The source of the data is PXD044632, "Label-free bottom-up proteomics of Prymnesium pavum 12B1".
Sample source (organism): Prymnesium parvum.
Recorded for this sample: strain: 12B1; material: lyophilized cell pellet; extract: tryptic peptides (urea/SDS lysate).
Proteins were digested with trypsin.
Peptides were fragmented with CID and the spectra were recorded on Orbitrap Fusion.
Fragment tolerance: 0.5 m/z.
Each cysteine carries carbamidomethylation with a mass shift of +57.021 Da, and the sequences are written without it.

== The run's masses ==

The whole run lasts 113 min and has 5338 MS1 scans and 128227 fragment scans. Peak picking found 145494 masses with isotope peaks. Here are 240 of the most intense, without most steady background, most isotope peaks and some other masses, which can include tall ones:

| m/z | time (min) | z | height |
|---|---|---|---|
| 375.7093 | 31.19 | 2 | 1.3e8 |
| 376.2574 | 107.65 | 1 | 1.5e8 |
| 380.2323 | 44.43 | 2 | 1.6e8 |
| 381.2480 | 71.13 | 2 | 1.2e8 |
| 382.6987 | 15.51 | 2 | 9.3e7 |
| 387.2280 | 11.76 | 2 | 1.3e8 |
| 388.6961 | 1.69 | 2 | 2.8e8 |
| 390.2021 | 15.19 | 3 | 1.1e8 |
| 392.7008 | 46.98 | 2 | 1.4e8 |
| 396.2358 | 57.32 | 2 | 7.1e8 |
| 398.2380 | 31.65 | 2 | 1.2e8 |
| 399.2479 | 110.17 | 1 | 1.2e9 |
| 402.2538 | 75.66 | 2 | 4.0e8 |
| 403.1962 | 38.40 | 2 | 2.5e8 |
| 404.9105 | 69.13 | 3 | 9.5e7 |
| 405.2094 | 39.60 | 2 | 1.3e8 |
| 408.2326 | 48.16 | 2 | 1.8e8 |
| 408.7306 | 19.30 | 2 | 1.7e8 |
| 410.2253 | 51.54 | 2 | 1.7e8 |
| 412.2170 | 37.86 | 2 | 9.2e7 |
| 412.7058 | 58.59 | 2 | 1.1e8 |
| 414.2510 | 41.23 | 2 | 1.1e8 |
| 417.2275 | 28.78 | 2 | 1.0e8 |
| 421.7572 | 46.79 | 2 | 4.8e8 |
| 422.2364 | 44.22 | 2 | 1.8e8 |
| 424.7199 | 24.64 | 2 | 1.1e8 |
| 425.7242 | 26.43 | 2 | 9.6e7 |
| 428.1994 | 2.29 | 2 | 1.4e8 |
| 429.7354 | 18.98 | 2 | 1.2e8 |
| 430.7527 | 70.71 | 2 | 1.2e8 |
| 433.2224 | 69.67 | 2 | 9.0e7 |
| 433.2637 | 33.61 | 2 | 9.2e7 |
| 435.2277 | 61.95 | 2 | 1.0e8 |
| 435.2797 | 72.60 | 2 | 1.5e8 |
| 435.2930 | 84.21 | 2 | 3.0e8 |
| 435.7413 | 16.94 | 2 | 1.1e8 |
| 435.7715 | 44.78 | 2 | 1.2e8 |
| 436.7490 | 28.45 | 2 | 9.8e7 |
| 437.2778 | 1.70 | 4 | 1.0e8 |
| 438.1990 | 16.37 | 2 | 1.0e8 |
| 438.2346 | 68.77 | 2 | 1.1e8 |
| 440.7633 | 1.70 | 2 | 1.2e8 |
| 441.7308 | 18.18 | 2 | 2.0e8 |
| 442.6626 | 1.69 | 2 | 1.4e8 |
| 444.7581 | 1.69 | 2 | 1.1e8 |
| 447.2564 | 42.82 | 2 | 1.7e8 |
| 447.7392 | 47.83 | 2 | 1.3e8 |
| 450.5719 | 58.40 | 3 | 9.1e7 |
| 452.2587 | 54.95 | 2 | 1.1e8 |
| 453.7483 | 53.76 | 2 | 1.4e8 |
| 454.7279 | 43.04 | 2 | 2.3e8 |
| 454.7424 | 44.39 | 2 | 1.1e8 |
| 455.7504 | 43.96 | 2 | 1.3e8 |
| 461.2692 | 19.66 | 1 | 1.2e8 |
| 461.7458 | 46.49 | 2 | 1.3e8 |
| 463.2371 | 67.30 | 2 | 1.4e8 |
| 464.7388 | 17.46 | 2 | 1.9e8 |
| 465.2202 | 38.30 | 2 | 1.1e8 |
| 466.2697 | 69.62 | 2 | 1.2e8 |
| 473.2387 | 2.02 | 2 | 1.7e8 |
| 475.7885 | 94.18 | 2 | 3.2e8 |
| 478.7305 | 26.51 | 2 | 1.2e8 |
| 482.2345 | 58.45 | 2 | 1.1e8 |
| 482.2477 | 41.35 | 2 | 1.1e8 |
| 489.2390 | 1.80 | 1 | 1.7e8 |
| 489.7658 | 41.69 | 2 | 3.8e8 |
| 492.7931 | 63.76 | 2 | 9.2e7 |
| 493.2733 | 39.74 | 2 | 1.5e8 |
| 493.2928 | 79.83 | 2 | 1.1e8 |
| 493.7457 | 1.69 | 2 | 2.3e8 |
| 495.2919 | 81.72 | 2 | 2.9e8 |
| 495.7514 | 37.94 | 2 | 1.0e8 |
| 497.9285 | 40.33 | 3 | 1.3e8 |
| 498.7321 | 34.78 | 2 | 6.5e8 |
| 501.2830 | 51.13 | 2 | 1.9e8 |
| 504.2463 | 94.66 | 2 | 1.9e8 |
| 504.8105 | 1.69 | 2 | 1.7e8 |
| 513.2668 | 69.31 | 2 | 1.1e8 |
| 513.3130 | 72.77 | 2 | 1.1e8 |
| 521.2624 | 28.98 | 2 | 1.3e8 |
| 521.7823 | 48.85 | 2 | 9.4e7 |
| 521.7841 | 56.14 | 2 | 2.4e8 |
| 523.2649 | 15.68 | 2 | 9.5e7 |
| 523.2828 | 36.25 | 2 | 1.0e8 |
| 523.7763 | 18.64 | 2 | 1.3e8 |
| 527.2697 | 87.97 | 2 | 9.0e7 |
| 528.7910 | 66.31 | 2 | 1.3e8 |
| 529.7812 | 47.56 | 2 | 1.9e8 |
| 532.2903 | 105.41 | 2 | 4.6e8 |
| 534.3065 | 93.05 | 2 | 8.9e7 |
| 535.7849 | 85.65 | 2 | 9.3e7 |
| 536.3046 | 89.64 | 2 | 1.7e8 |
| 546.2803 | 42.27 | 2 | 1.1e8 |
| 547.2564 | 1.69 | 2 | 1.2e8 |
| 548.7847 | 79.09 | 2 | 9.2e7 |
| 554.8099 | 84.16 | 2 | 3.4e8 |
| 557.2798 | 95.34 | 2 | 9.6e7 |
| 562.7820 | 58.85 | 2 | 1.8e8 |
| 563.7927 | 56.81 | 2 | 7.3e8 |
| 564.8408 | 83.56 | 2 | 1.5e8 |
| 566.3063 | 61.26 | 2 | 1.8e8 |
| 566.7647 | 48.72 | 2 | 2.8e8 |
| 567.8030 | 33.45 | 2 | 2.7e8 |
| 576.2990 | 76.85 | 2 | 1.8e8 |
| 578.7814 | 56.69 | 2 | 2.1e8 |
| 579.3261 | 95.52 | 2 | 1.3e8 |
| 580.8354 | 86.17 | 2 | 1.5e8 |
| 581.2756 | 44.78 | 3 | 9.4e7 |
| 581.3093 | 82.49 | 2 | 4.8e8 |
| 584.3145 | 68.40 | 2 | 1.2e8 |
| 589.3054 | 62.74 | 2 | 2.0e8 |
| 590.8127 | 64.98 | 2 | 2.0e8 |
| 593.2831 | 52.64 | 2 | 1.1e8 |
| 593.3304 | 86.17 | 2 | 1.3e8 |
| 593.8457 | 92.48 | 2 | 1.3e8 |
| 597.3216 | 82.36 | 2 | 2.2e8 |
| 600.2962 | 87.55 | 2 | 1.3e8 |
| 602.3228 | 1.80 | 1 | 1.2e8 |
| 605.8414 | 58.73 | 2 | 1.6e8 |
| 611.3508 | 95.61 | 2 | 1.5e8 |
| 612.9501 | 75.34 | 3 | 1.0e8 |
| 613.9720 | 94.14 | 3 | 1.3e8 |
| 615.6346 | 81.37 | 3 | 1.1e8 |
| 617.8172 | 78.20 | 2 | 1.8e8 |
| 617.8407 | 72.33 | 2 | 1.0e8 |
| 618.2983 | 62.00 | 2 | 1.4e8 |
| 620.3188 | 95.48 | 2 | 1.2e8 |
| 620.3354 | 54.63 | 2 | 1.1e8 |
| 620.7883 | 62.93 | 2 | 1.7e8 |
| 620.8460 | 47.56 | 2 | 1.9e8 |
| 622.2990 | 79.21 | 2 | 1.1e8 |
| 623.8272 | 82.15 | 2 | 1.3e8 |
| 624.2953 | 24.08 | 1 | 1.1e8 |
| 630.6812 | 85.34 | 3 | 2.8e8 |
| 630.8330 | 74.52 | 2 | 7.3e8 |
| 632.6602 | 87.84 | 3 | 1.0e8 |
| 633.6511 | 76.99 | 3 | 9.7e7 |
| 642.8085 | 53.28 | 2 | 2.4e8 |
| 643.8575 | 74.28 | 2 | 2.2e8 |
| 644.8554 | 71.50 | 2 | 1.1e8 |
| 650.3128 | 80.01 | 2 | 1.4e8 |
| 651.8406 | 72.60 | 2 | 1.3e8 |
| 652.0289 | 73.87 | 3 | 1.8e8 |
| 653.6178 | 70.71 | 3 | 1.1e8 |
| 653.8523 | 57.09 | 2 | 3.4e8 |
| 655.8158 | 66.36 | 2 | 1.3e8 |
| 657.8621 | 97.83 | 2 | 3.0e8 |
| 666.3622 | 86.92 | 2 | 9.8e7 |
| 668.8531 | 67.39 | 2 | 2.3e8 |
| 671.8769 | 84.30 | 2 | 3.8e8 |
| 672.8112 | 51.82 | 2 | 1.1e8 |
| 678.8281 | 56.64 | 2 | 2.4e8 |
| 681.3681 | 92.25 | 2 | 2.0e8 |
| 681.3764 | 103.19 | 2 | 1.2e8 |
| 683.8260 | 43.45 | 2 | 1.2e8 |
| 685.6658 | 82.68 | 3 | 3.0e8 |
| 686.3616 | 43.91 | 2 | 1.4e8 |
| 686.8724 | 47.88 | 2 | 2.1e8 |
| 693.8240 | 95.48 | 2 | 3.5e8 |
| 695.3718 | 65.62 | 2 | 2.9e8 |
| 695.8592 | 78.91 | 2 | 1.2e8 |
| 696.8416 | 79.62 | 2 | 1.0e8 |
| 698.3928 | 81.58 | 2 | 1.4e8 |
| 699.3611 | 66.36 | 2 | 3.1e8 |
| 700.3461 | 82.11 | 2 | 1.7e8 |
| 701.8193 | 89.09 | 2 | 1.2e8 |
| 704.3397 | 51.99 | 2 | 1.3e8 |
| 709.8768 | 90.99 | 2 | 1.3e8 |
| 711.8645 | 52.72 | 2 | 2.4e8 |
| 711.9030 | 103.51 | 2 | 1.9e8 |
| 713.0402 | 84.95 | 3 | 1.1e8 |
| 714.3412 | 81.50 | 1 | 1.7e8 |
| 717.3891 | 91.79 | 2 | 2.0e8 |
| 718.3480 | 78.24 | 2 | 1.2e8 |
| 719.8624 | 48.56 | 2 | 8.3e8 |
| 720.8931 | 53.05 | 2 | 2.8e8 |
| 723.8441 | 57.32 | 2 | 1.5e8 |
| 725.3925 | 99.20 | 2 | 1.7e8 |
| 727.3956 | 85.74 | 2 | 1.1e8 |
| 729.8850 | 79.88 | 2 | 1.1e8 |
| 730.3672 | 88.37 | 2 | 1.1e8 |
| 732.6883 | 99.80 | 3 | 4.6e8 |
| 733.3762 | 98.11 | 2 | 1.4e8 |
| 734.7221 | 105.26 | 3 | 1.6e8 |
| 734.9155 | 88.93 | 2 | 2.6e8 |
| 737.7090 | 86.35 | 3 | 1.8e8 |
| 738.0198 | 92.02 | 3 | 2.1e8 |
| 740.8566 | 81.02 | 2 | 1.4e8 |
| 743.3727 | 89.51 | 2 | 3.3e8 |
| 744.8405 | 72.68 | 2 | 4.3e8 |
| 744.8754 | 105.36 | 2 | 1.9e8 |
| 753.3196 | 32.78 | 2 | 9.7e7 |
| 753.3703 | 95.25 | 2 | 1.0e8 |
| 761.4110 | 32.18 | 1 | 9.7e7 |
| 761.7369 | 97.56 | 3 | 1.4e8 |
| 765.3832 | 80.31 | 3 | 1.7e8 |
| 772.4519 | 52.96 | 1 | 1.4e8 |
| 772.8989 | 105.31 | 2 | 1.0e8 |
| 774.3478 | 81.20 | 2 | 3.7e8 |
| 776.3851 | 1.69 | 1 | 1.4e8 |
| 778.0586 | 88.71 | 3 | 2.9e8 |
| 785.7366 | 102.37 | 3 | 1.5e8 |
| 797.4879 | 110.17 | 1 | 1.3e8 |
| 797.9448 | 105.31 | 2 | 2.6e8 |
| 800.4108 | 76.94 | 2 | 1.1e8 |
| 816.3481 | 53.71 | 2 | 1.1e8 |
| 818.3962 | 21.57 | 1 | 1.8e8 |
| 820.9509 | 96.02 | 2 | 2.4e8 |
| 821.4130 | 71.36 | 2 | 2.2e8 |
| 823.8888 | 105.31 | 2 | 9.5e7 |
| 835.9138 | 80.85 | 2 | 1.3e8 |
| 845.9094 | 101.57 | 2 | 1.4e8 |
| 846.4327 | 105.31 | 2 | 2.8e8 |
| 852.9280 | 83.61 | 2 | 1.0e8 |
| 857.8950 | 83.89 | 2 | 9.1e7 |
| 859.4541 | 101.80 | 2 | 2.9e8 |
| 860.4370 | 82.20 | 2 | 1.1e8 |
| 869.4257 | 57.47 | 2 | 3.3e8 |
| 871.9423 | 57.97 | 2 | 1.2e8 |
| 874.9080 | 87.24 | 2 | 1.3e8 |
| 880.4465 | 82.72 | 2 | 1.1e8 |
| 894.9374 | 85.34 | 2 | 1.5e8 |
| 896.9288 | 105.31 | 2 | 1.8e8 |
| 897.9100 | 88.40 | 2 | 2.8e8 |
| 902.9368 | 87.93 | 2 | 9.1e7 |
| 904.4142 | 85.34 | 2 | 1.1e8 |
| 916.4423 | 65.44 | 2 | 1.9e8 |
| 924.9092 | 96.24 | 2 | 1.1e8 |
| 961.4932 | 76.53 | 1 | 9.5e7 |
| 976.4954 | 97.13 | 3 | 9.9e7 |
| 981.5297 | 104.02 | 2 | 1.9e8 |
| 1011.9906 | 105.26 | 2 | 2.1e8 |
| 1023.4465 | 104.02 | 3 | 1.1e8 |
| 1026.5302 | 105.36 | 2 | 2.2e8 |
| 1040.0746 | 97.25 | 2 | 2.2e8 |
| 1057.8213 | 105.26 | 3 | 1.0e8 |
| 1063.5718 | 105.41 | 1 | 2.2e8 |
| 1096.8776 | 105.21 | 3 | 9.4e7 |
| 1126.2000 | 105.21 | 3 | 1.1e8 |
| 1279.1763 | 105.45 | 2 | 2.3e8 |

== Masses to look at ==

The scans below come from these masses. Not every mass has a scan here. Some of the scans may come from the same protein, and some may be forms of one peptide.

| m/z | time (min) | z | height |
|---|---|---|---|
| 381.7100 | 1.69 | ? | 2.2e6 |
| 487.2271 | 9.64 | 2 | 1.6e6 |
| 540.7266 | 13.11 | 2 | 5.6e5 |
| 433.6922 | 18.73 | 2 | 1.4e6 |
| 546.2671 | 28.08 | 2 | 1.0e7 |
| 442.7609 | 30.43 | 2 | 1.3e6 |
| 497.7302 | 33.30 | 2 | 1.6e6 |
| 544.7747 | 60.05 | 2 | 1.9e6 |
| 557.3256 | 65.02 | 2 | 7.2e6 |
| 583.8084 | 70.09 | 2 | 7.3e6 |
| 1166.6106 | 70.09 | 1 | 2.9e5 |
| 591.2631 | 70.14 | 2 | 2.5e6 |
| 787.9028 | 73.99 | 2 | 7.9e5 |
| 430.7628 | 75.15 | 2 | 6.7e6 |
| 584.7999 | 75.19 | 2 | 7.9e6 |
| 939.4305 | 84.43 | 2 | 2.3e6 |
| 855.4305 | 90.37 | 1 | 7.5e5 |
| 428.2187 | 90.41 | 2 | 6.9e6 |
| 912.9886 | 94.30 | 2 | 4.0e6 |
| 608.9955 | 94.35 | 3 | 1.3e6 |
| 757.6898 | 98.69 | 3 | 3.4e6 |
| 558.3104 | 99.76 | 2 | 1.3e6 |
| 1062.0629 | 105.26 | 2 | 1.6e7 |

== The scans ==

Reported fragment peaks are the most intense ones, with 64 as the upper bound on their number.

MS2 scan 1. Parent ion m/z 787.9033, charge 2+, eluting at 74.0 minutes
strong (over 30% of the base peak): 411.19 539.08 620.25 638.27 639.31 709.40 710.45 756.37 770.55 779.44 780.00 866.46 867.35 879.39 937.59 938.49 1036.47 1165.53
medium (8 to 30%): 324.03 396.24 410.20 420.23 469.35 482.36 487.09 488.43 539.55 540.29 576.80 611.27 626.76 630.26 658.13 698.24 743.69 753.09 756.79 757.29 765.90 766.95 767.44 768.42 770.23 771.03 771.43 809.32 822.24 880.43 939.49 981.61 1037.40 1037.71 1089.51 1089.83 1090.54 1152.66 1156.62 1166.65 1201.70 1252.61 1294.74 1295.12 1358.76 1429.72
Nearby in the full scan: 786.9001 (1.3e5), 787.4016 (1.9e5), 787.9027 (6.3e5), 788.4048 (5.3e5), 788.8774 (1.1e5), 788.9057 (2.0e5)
Assignment: APIEGAVAVM[Oxidation]SLSDAK (confidence 90%)
Source protein: 4-hydroxy-3-methylbut-2-en-1-yl diphosphate synthase (ferredoxin), chloroplastic (AB1Y20_000361, A0AB34K8B9)
Explained peaks: 411.19 (b4); 420.23 (y4); 469.35 (y9++); 620.25 (y6); 638.27 (b7); 709.40 (b8); 767.44 (y7); 866.46 (y8); 867.35 (y8 iso1); 937.59 (y9); 1036.47 (y10); 1037.40 (y10 iso1); 1089.51 (y11-H2O); 1090.54 (y11-NH3)

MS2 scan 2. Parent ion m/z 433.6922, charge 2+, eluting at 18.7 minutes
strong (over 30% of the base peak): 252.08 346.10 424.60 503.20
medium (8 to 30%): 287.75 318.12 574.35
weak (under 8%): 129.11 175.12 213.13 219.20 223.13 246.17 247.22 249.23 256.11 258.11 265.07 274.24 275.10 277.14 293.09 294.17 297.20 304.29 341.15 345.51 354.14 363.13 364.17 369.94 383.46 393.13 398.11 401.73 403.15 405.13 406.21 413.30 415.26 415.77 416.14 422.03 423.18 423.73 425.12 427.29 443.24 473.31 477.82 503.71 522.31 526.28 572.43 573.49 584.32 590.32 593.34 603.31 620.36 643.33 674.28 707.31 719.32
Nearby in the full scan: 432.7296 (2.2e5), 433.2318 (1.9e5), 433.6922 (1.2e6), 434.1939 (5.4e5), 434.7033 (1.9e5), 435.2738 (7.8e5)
Assignment: EYAPCAR (confidence 99%)
Source protein: 4-hydroxy-3-methylbut-2-en-1-yl diphosphate synthase (ferredoxin), chloroplastic (AB1Y20_000361, A0AB34K8B9)
Explained peaks: 175.12 (y1); 246.17 (y2); 252.08 (y4++); 265.07 (a2); 275.10 (b2-H2O); 287.75 (y5++); 293.09 (b2); 346.10 (b3-H2O); 364.17 (b3); 406.21 (y3); 424.60 (precursor-H2O++); 503.20 (y4); 574.35 (y5); 603.31 (b5-H2O); 719.32 (y6-H2O)

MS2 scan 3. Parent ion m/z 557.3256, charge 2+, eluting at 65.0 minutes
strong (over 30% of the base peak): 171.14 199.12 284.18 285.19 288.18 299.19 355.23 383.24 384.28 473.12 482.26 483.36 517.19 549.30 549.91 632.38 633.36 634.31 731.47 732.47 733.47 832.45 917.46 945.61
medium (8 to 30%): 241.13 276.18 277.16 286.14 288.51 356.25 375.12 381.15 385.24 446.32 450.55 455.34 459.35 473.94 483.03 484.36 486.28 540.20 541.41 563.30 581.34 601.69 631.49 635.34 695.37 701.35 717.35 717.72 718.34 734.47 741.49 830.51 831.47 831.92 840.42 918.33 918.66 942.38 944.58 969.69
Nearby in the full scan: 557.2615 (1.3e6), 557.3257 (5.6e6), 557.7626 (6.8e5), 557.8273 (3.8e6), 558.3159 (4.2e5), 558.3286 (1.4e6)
Assignment: VALVVADAVEK (confidence 90%)
Source protein: 4-hydroxy-3-methylbut-2-en-1-yl diphosphate synthase (ferredoxin), chloroplastic (AB1Y20_000361, A0AB34K8B9)
Explained peaks: 171.14 (b2); 276.18 (y2); 284.18 (b3); 355.23 (a4); 375.12 (y3); 383.24 (b4); 446.32 (y4); 482.26 (b5); 632.38 (y6); 731.47 (y7); 830.51 (y8)

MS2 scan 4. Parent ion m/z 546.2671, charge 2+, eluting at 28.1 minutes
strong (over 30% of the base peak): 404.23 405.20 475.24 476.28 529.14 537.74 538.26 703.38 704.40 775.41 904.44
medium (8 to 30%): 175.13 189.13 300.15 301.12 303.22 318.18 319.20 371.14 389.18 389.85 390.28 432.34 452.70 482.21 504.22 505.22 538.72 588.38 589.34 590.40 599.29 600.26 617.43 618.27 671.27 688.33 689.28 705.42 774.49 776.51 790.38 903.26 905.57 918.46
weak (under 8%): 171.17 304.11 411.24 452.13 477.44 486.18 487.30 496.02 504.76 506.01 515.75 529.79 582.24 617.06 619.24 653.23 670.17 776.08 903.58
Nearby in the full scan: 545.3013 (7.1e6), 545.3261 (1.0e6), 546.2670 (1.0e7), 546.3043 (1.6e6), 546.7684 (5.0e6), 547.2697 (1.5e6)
Assignment: TSEADLATQR (confidence 99%)
Source protein: 4-hydroxy-3-methylbut-2-en-1-yl diphosphate synthase (ferredoxin), chloroplastic (AB1Y20_000361, A0AB34K8B9)
Explained peaks: 171.17 (b2-H2O); 175.13 (y1); 189.13 (b2); 300.15 (b3-H2O); 303.22 (y2); 318.18 (b3); 371.14 (b4-H2O); 389.18 (b4); 404.23 (y3); 475.24 (y4); 486.18 (b5-H2O); 504.22 (b5); 537.74 (precursor-H2O++); 588.38 (y5); 589.34 (a6); 599.29 (b6-H2O); 617.43 (b6); 688.33 (b7); 703.38 (y6); 774.49 (y7); 903.58 (y8)

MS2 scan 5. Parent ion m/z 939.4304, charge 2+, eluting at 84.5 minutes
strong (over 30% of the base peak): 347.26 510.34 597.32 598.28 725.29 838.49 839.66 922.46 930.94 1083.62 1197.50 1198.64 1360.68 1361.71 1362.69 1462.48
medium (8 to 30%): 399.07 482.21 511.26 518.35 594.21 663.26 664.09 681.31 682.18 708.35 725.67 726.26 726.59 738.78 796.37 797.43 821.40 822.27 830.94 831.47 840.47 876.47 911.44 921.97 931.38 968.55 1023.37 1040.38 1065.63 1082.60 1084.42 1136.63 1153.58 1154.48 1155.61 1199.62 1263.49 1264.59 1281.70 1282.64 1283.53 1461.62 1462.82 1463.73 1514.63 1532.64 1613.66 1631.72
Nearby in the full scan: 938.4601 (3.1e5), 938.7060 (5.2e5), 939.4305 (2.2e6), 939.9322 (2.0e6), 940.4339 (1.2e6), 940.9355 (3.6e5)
Assignment: LSSETYDDELQSYVTK (confidence 99%)
Source protein: Ubiquitin-like domain-containing protein (AB1Y20_005040, A0AB34J318)
Explained peaks: 347.26 (y3); 510.34 (y4); 511.26 (y4 iso1); 518.35 (b5); 597.32 (y5); 663.26 (b6-H2O); 664.09 (b6-H2O iso1); 681.31 (b6); 682.18 (b6 iso1); 708.35 (y6-NH3); 725.29 (y6); 796.37 (b7); 797.43 (b7 iso1); 821.40 (y7-NH3); 838.49 (y7); 839.66 (y14++); 911.44 (b8); 1040.38 (b9); 1082.60 (y9); 1153.58 (b10); 1197.50 (y10); 1263.49 (b11-H2O); 1264.59 (b11-NH3); 1281.70 (b11); 1360.68 (y11); 1461.62 (y12); 1514.63 (b13-NH3); 1613.66 (b14-NH3)

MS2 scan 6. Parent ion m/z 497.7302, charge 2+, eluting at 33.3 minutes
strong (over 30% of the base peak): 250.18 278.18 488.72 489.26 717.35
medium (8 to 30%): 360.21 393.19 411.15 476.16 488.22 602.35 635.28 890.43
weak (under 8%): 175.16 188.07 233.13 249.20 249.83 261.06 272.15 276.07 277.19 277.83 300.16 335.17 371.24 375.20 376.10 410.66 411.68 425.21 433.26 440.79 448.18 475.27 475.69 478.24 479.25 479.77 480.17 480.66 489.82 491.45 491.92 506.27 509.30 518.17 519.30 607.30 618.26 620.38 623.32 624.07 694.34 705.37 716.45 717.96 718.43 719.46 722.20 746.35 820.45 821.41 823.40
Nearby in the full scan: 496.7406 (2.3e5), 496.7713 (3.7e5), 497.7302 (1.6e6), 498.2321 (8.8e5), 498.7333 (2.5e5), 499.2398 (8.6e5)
Assignment: NYDIEGQR (confidence 99%)
Source protein: Ubiquitin-like domain-containing protein (AB1Y20_005040, A0AB34J318)
Explained peaks: 175.16 (y1); 250.18 (a2); 261.06 (b2-NH3); 278.18 (b2); 360.21 (y3); 375.20 (b3-H2O); 393.19 (b3); 478.24 (a4); 488.22 (b4-H2O); 488.72 (precursor-H2O++); 489.26 (y4); 506.27 (b4); 602.35 (y5); 607.30 (a5); 618.26 (b5-NH3); 635.28 (b5); 717.35 (y6); 820.45 (b7)

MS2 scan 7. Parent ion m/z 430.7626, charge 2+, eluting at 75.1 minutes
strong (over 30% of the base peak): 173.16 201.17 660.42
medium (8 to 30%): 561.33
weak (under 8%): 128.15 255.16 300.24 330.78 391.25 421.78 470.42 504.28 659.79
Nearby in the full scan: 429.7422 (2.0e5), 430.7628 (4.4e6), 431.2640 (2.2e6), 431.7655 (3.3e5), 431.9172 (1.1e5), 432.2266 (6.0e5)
Assignment: TVVGLPFK (confidence 99%)
Source protein: 4-hydroxy-3-methylbut-2-en-1-yl diphosphate synthase (ferredoxin), chloroplastic (AB1Y20_000361, A0AB34K8B9)
Explained peaks: 173.16 (a2); 201.17 (b2); 300.24 (b3); 330.78 (y6++); 391.25 (y3); 421.78 (precursor-H2O++); 470.42 (b5); 504.28 (y4); 561.33 (y5); 660.42 (y6)

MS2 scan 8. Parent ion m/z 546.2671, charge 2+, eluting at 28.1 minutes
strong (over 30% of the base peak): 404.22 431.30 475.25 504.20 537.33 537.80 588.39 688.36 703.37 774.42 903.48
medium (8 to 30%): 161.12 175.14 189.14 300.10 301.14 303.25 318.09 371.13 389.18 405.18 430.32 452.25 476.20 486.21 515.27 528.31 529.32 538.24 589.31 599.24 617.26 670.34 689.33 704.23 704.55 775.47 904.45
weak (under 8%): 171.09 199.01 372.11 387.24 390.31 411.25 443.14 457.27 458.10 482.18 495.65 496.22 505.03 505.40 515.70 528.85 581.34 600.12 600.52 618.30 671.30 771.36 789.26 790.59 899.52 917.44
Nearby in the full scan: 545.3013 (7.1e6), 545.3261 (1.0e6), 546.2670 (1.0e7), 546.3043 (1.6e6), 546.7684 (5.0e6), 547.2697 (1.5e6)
Same precursor as scan 4 and at about the same time. Recurring here: scan 4's y1, y2, y3, y4, y5, y6, y7 and y8.
Assignment: TSEADLATQR (confidence 99%)
Source protein: 4-hydroxy-3-methylbut-2-en-1-yl diphosphate synthase (ferredoxin), chloroplastic (AB1Y20_000361, A0AB34K8B9)
Explained peaks: 161.12 (a2); 171.09 (b2-H2O); 175.14 (y1); 189.14 (b2); 300.10 (b3-H2O); 303.25 (y2); 318.09 (b3); 371.13 (b4-H2O); 387.24 (y3-NH3); 389.18 (b4); 390.31 (b4 iso1); 404.22 (y3); 405.18 (y3 iso1); 452.25 (y8++); 457.27 (y4-H2O); 475.25 (y4); 476.20 (y4 iso1); 486.21 (b5-H2O); 504.20 (b5); 505.03 (b5 iso1); 537.33 (precursor-H2O++); 588.39 (y5); 589.31 (y5 iso1); 599.24 (b6-H2O); 600.12 (b6-H2O iso1); 617.26 (b6); 618.30 (b6 iso1); 670.34 (b7-H2O); 688.36 (b7); 689.33 (b7 iso1); 703.37 (y6); 704.23 (y6 iso1); 771.36 (b8-H2O); 774.42 (y7); 775.47 (y7 iso1); 789.26 (b8); 899.52 (b9-H2O); 903.48 (y8); 904.45 (y8 iso1); 917.44 (b9)

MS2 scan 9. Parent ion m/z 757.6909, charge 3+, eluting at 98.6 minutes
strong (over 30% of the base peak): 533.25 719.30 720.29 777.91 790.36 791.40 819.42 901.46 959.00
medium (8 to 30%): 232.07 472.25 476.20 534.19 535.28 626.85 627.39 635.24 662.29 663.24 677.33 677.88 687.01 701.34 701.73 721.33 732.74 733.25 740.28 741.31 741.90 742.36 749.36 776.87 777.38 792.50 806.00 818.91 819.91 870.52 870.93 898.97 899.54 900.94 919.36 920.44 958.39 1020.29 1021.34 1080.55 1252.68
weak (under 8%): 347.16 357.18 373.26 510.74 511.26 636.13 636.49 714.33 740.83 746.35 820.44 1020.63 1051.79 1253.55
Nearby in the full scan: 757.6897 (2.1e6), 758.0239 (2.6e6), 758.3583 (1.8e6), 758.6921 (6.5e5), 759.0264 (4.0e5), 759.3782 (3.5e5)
Assignment: LGWDYPLHLGVTEAGEGEDGR (confidence 99%)
Source protein: 4-hydroxy-3-methylbut-2-en-1-yl diphosphate synthase (ferredoxin), chloroplastic (AB1Y20_000361, A0AB34K8B9)
Explained peaks: 232.07 (y2); 347.16 (y3); 357.18 (b3); 472.25 (b4); 476.20 (y4); 510.74 (y10++); 533.25 (y5); 534.19 (y5 iso1); 635.24 (b5); 636.13 (b5 iso1); 636.49 (y13-H2O++); 662.29 (y6); 677.33 (b12++); 701.34 (y7-H2O or y19+++); 719.30 (y7); 741.31 (b13++); 777.38 (b14++); 790.36 (y8); 818.91 (y16++); 919.36 (y9); 920.44 (y9 iso1); 958.39 (y18++); 1020.29 (y10 or b19++)

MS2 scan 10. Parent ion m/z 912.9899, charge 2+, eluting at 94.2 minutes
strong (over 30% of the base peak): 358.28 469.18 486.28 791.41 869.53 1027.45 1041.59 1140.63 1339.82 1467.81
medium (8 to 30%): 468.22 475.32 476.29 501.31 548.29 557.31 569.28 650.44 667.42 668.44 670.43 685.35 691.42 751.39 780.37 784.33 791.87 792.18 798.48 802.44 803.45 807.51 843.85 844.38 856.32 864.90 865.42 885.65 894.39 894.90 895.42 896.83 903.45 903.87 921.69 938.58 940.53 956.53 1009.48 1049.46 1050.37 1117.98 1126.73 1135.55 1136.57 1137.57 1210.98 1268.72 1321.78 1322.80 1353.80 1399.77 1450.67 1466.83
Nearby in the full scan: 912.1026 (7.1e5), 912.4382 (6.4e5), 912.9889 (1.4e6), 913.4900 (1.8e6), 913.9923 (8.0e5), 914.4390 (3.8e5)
Assignment: DGSVLNVVTAAQLAQPNK (confidence 99%)
Source protein: 4-hydroxy-3-methylbut-2-en-1-yl diphosphate synthase (ferredoxin), chloroplastic (AB1Y20_000361, A0AB34K8B9)
Explained peaks: 358.28 (y3); 468.22 (y4-H2O); 486.28 (y4); 557.31 (y5); 569.28 (b6-NH3); 667.42 (b7-H2O); 668.44 (b7-NH3 or y13-H2O++); 670.43 (y6); 685.35 (b7); 780.37 (y7-H2O); 784.33 (b8); 798.48 (y7); 869.53 (y8); 903.87 (precursor-H2O++); 938.58 (b10-H2O); 940.53 (y9); 956.53 (b10); 1009.48 (b11-H2O); 1027.45 (b11); 1041.59 (y10); 1140.63 (y11); 1268.72 (b13); 1321.78 (b14-H2O); 1322.80 (b14-NH3); 1339.82 (b14); 1353.80 (y13); 1466.83 (y14); 1467.81 (b15)

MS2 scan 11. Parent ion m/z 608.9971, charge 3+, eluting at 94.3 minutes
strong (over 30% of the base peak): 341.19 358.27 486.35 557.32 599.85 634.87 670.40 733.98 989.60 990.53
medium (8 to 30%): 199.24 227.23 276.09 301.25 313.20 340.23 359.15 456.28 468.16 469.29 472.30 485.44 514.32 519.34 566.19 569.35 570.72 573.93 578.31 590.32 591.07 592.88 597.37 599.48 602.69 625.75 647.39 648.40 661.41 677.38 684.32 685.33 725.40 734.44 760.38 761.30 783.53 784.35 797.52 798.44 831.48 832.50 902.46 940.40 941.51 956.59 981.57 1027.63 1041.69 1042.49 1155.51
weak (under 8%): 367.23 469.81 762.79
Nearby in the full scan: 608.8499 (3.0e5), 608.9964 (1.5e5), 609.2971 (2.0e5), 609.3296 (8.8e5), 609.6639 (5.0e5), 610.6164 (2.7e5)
Same neutral mass as scan 10, at another charge and at about the same time. Recurring here: scan 10's b10, b11, y3, y4, y5, y6, y7 and y10.
Assignment: DGSVLNVVTAAQLAQPNK (confidence 99%)
Source protein: 4-hydroxy-3-methylbut-2-en-1-yl diphosphate synthase (ferredoxin), chloroplastic (AB1Y20_000361, A0AB34K8B9)
Explained peaks: 340.23 (y3-H2O); 341.19 (b4-H2O or y3-NH3); 358.27 (y3); 469.29 (y4-NH3); 469.81 (b10-H2O++); 472.30 (b5); 486.35 (y4); 514.32 (b11++); 557.32 (y5); 569.35 (b12-H2O++ or b6-NH3); 578.31 (b12++); 634.87 (b13++); 661.41 (b14-H2O++); 670.40 (y6); 677.38 (y13++); 685.33 (b7); 733.98 (y14++); 798.44 (y7); 956.59 (b10); 1027.63 (b11); 1041.69 (y10)

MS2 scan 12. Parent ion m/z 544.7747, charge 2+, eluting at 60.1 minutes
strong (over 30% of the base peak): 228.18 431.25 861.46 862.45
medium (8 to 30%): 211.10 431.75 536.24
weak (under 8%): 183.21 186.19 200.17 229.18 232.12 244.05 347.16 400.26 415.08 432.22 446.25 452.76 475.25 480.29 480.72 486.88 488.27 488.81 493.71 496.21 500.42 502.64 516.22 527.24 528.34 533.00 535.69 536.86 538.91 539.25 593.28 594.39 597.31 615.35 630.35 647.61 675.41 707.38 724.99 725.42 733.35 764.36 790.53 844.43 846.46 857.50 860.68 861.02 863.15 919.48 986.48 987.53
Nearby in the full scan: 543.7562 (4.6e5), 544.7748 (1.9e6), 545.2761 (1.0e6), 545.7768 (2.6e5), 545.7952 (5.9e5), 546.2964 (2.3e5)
Assignment: INPGNFVDGR (confidence 99%)
Source protein: 4-hydroxy-3-methylbut-2-en-1-yl diphosphate synthase (ferredoxin), chloroplastic (AB1Y20_000361, A0AB34K8B9)
Explained peaks: 200.17 (a2); 211.10 (b2-NH3); 228.18 (b2); 232.12 (y2); 347.16 (y3); 431.25 (y8++); 446.25 (y4); 488.27 (y9++); 535.69 (precursor-H2O++); 593.28 (y5); 594.39 (y5 iso1); 857.50 (b8); 861.46 (y8); 862.45 (y8 iso1)

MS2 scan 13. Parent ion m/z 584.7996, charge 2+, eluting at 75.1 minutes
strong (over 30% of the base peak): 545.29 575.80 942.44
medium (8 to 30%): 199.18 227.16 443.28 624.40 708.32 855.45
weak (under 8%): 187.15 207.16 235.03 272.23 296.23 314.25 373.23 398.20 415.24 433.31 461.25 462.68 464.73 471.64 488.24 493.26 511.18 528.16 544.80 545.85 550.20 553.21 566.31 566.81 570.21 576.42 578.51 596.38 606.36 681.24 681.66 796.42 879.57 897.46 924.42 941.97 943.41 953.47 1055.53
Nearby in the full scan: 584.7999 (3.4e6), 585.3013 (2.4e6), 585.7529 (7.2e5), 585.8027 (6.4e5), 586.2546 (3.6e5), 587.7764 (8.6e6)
Assignment: ILSFYGDTPR (confidence 99%)
Source protein: 4-hydroxy-3-methylbut-2-en-1-yl diphosphate synthase (ferredoxin), chloroplastic (AB1Y20_000361, A0AB34K8B9)
Explained peaks: 199.18 (a2); 227.16 (b2); 272.23 (y2); 296.23 (b3-H2O); 314.25 (b3); 373.23 (y3); 433.31 (a4); 443.28 (b4-H2O); 461.25 (b4); 471.64 (y8++); 488.24 (y4); 545.29 (y5); 575.80 (precursor-H2O++); 596.38 (a5); 606.36 (b5-H2O); 624.40 (b5); 708.32 (y6); 796.42 (b7); 855.45 (y7); 879.57 (b8-H2O); 897.46 (b8); 924.42 (y8-H2O); 942.44 (y8); 943.41 (y8 iso1); 1055.53 (y9)

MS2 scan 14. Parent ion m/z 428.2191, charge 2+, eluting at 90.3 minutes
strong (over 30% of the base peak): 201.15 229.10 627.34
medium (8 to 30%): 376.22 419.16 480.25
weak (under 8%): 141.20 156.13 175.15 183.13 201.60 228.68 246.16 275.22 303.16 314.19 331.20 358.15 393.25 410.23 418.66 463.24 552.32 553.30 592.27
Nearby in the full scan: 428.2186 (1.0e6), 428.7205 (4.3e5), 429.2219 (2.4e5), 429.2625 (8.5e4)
Assignment: DIFSFAR (confidence 99%)
Source protein: 4-hydroxy-3-methylbut-2-en-1-yl diphosphate synthase (ferredoxin), chloroplastic (AB1Y20_000361, A0AB34K8B9)
Explained peaks: 175.15 (y1); 201.15 (a2); 229.10 (b2); 246.16 (y2); 314.19 (y5++); 376.22 (b3); 393.25 (y3); 419.16 (precursor-H2O++); 480.25 (y4); 627.34 (y5)

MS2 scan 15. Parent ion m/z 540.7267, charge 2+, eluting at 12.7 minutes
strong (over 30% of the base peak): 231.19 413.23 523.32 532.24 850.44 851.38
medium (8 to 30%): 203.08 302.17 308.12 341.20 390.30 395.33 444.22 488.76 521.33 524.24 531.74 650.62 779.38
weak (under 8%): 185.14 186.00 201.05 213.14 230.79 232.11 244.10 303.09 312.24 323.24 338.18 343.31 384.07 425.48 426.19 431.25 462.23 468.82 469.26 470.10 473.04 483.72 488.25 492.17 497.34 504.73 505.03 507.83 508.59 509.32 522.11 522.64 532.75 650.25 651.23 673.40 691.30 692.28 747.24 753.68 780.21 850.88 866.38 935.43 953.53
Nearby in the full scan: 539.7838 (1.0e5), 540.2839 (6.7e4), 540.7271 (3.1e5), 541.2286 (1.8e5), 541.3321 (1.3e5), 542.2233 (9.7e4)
Assignment: TEAEEMNEK (confidence 99%)
Source protein: Ubiquitin-like domain-containing protein (AB1Y20_005040, A0AB34J318)
Explained peaks: 203.08 (a2); 213.14 (b2-H2O); 231.19 (b2); 302.17 (b3); 390.30 (y3); 413.23 (b4-H2O); 431.25 (b4); 521.33 (y4); 531.74 (precursor-H2O++); 673.40 (b6-H2O); 691.30 (b6); 779.38 (y6); 780.21 (y6 iso1); 850.44 (y7)

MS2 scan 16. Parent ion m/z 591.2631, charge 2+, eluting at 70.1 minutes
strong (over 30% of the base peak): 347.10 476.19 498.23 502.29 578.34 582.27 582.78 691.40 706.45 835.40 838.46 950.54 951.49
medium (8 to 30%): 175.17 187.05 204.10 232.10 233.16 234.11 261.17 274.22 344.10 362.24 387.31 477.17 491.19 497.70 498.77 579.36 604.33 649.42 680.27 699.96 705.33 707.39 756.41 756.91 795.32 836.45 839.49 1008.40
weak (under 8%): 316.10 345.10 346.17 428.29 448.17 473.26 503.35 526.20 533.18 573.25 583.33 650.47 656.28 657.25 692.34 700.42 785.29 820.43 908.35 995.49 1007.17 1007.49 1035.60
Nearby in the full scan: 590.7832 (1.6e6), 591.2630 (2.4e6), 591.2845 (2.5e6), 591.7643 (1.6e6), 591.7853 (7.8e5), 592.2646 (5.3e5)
Assignment: CADEGFDLVR (confidence 99%)
Source protein: 4-hydroxy-3-methylbut-2-en-1-yl diphosphate synthase (ferredoxin), chloroplastic (AB1Y20_000361, A0AB34K8B9)
Explained peaks: 175.17 (y1); 204.10 (a2); 232.10 (b2); 274.22 (y2); 347.10 (b3); 387.31 (y3); 448.17 (a4); 476.19 (b4); 502.29 (y4); 503.35 (y4 iso1); 533.18 (b5); 582.27 (precursor-H2O++); 649.42 (y5); 650.47 (y5 iso1); 680.27 (b6); 706.45 (y6); 707.39 (y6 iso1); 795.32 (b7); 835.40 (y7); 836.45 (y7 iso1); 908.35 (b8); 950.54 (y8); 951.49 (y8 iso1); 1007.49 (b9)

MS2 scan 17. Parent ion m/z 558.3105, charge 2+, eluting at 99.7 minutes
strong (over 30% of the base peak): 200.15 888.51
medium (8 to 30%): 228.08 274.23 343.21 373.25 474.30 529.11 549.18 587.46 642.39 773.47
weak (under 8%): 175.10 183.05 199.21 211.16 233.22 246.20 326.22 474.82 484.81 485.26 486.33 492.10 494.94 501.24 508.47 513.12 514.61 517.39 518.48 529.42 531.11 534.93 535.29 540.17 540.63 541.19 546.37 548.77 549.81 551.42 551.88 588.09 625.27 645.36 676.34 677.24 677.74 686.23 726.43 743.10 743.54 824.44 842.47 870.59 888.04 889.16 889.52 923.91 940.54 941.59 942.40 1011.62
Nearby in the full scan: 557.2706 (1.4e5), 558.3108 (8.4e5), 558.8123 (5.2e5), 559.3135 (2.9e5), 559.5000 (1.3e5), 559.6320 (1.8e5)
Assignment: NIDWLTVVR (confidence 99%)
Source protein: Ubiquitin-like domain-containing protein (AB1Y20_005040, A0AB34J318)
Explained peaks: 175.10 (y1); 200.15 (a2); 211.16 (b2-NH3); 228.08 (b2); 274.23 (y2); 343.21 (b3); 373.25 (y3); 474.30 (y4); 529.11 (b4); 549.18 (precursor-H2O++); 587.46 (y5); 642.39 (b5); 743.54 (b6); 773.47 (y6); 824.44 (b7-H2O); 842.47 (b7); 870.59 (y7-H2O); 888.51 (y7); 941.59 (b8); 942.40 (b8 iso1)

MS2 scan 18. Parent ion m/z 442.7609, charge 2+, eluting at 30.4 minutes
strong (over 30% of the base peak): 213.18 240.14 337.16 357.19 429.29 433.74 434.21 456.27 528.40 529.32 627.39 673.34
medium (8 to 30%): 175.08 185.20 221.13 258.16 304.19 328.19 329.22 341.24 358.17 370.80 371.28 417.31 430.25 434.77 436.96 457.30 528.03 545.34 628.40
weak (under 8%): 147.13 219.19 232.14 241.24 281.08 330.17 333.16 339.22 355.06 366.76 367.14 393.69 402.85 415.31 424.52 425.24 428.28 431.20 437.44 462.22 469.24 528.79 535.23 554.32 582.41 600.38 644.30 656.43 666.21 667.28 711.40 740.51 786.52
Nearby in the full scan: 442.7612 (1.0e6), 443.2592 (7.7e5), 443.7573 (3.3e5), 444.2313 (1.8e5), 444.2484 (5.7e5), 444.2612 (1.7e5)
Assignment: GSLVVPANK (confidence 99%)
Source protein: Ubiquitin-like domain-containing protein (AB1Y20_005040, A0AB34J318)
Explained peaks: 147.13 (y1); 240.14 (b3-H2O); 258.16 (b3); 329.22 (a4); 339.22 (b4-H2O); 357.19 (b4); 358.17 (b4 iso1); 370.80 (y7++); 428.28 (a5); 429.29 (y4); 430.25 (y4 iso1); 434.21 (precursor-H2O++); 456.27 (b5); 457.30 (b5 iso1); 528.40 (y5); 627.39 (y6); 628.40 (y6 iso1); 740.51 (y7)

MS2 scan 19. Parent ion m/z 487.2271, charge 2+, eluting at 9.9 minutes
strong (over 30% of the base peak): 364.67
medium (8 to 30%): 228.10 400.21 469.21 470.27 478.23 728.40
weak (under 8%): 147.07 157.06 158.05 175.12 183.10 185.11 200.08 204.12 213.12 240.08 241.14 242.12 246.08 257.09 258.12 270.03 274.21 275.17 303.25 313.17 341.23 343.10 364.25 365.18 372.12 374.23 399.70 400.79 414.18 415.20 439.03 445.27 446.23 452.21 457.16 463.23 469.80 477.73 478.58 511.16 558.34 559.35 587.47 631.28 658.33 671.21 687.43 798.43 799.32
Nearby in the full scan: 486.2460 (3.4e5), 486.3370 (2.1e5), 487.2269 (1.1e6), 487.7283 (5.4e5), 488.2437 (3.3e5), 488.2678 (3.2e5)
Assignment: SSAPPACAGR (confidence 99%)
Source protein: 4-hydroxy-3-methylbut-2-en-1-yl diphosphate synthase (ferredoxin), chloroplastic (AB1Y20_000361, A0AB34K8B9)
Explained peaks: 228.10 (b3-H2O); 246.08 (b3); 303.25 (y3); 343.10 (b4); 364.67 (y7++); 400.21 (y8++); 463.23 (y4); 478.23 (precursor-H2O++); 631.28 (y6); 728.40 (y7)

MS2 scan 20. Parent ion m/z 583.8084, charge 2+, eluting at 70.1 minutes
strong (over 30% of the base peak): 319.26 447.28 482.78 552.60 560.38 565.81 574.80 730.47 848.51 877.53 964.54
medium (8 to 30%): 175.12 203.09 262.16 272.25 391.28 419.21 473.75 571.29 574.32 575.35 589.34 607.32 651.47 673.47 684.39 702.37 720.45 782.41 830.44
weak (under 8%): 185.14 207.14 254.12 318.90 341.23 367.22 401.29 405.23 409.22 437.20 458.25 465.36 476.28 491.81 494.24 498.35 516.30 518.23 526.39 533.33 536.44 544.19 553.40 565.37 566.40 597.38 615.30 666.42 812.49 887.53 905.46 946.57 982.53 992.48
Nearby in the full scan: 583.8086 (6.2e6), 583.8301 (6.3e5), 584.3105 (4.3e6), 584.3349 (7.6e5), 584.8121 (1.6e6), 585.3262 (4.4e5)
Assignment: TTSFGLLQGSR (confidence 99%)
Source protein: 4-hydroxy-3-methylbut-2-en-1-yl diphosphate synthase (ferredoxin), chloroplastic (AB1Y20_000361, A0AB34K8B9)
Explained peaks: 175.12 (y1 or a2); 185.14 (b2-H2O); 203.09 (b2); 262.16 (y2 or a3); 272.25 (b3-H2O); 319.26 (y3); 409.22 (a4); 419.21 (b4-H2O); 437.20 (b4); 447.28 (y4); 476.28 (b5-H2O); 482.78 (y9++); 494.24 (b5); 533.33 (y10++); 560.38 (y5); 574.80 (precursor-H2O++); 589.34 (b6-H2O); 607.32 (b6); 673.47 (y6); 702.37 (b7-H2O); 720.45 (b7); 730.47 (y7); 830.44 (b8-H2O); 848.51 (b8); 877.53 (y8); 887.53 (b9-H2O); 905.46 (b9); 946.57 (y9-H2O); 964.54 (y9); 992.48 (b10)

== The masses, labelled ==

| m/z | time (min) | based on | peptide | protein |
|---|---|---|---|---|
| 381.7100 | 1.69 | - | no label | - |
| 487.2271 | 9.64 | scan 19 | SSAPPACAGR | 4-hydroxy-3-methylbut-2-en-1-yl diphosphate synthase (ferredoxin), chloroplastic (A0AB34K8B9) |
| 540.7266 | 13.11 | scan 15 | TEAEEMNEK | Ubiquitin-like domain-containing protein (A0AB34J318) |
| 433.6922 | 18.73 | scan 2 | EYAPCAR | 4-hydroxy-3-methylbut-2-en-1-yl diphosphate synthase (ferredoxin), chloroplastic (A0AB34K8B9) |
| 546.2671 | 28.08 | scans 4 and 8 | TSEADLATQR | 4-hydroxy-3-methylbut-2-en-1-yl diphosphate synthase (ferredoxin), chloroplastic (A0AB34K8B9) |
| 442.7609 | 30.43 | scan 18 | GSLVVPANK | Ubiquitin-like domain-containing protein (A0AB34J318) |
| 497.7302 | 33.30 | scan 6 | NYDIEGQR | Ubiquitin-like domain-containing protein (A0AB34J318) |
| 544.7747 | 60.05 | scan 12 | INPGNFVDGR | 4-hydroxy-3-methylbut-2-en-1-yl diphosphate synthase (ferredoxin), chloroplastic (A0AB34K8B9) |
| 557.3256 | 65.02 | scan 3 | VALVVADAVEK | 4-hydroxy-3-methylbut-2-en-1-yl diphosphate synthase (ferredoxin), chloroplastic (A0AB34K8B9) |
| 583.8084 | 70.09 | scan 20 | TTSFGLLQGSR | 4-hydroxy-3-methylbut-2-en-1-yl diphosphate synthase (ferredoxin), chloroplastic (A0AB34K8B9) |
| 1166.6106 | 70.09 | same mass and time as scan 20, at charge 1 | TTSFGLLQGSR | 4-hydroxy-3-methylbut-2-en-1-yl diphosphate synthase (ferredoxin), chloroplastic (A0AB34K8B9) |
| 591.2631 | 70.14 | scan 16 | CADEGFDLVR | 4-hydroxy-3-methylbut-2-en-1-yl diphosphate synthase (ferredoxin), chloroplastic (A0AB34K8B9) |
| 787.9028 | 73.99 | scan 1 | APIEGAVAVM[Oxidation]SLSDAK | 4-hydroxy-3-methylbut-2-en-1-yl diphosphate synthase (ferredoxin), chloroplastic (A0AB34K8B9) |
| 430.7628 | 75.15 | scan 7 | TVVGLPFK | 4-hydroxy-3-methylbut-2-en-1-yl diphosphate synthase (ferredoxin), chloroplastic (A0AB34K8B9) |
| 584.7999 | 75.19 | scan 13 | ILSFYGDTPR | 4-hydroxy-3-methylbut-2-en-1-yl diphosphate synthase (ferredoxin), chloroplastic (A0AB34K8B9) |
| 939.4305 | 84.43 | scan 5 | LSSETYDDELQSYVTK | Ubiquitin-like domain-containing protein (A0AB34J318) |
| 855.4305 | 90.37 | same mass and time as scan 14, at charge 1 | DIFSFAR | 4-hydroxy-3-methylbut-2-en-1-yl diphosphate synthase (ferredoxin), chloroplastic (A0AB34K8B9) |
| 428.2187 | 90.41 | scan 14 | DIFSFAR | 4-hydroxy-3-methylbut-2-en-1-yl diphosphate synthase (ferredoxin), chloroplastic (A0AB34K8B9) |
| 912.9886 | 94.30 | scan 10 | DGSVLNVVTAAQLAQPNK | 4-hydroxy-3-methylbut-2-en-1-yl diphosphate synthase (ferredoxin), chloroplastic (A0AB34K8B9) |
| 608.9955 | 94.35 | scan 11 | DGSVLNVVTAAQLAQPNK | 4-hydroxy-3-methylbut-2-en-1-yl diphosphate synthase (ferredoxin), chloroplastic (A0AB34K8B9) |
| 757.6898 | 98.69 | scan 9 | LGWDYPLHLGVTEAGEGEDGR | 4-hydroxy-3-methylbut-2-en-1-yl diphosphate synthase (ferredoxin), chloroplastic (A0AB34K8B9) |
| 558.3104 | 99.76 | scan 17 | NIDWLTVVR | Ubiquitin-like domain-containing protein (A0AB34J318) |
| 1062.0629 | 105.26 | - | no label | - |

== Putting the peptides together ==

- Scans 1, 2, 3, 4, 7, 8, 9, 10, 11, 12, 13, 14, 16, 19 and 20: 13 peptides of 4-hydroxy-3-methylbut-2-en-1-yl diphosphate synthase (ferredoxin), chloroplastic (AB1Y20_000361, A0AB34K8B9). These scans cover residues 117-126, 164-174, 177-186, 238-247, 294-314, 344-350, 359-368, 378-384, 407-424, 433-440, 485-510 and 616-626 of its 743 residues.
- Scans 5, 6, 15, 17 and 18: 5 peptides of Ubiquitin-like domain-containing protein (AB1Y20_005040, A0AB34J318). These scans cover residues 88-95, 126-134, 284-292, 297-312 and 368-376 of its 424 residues.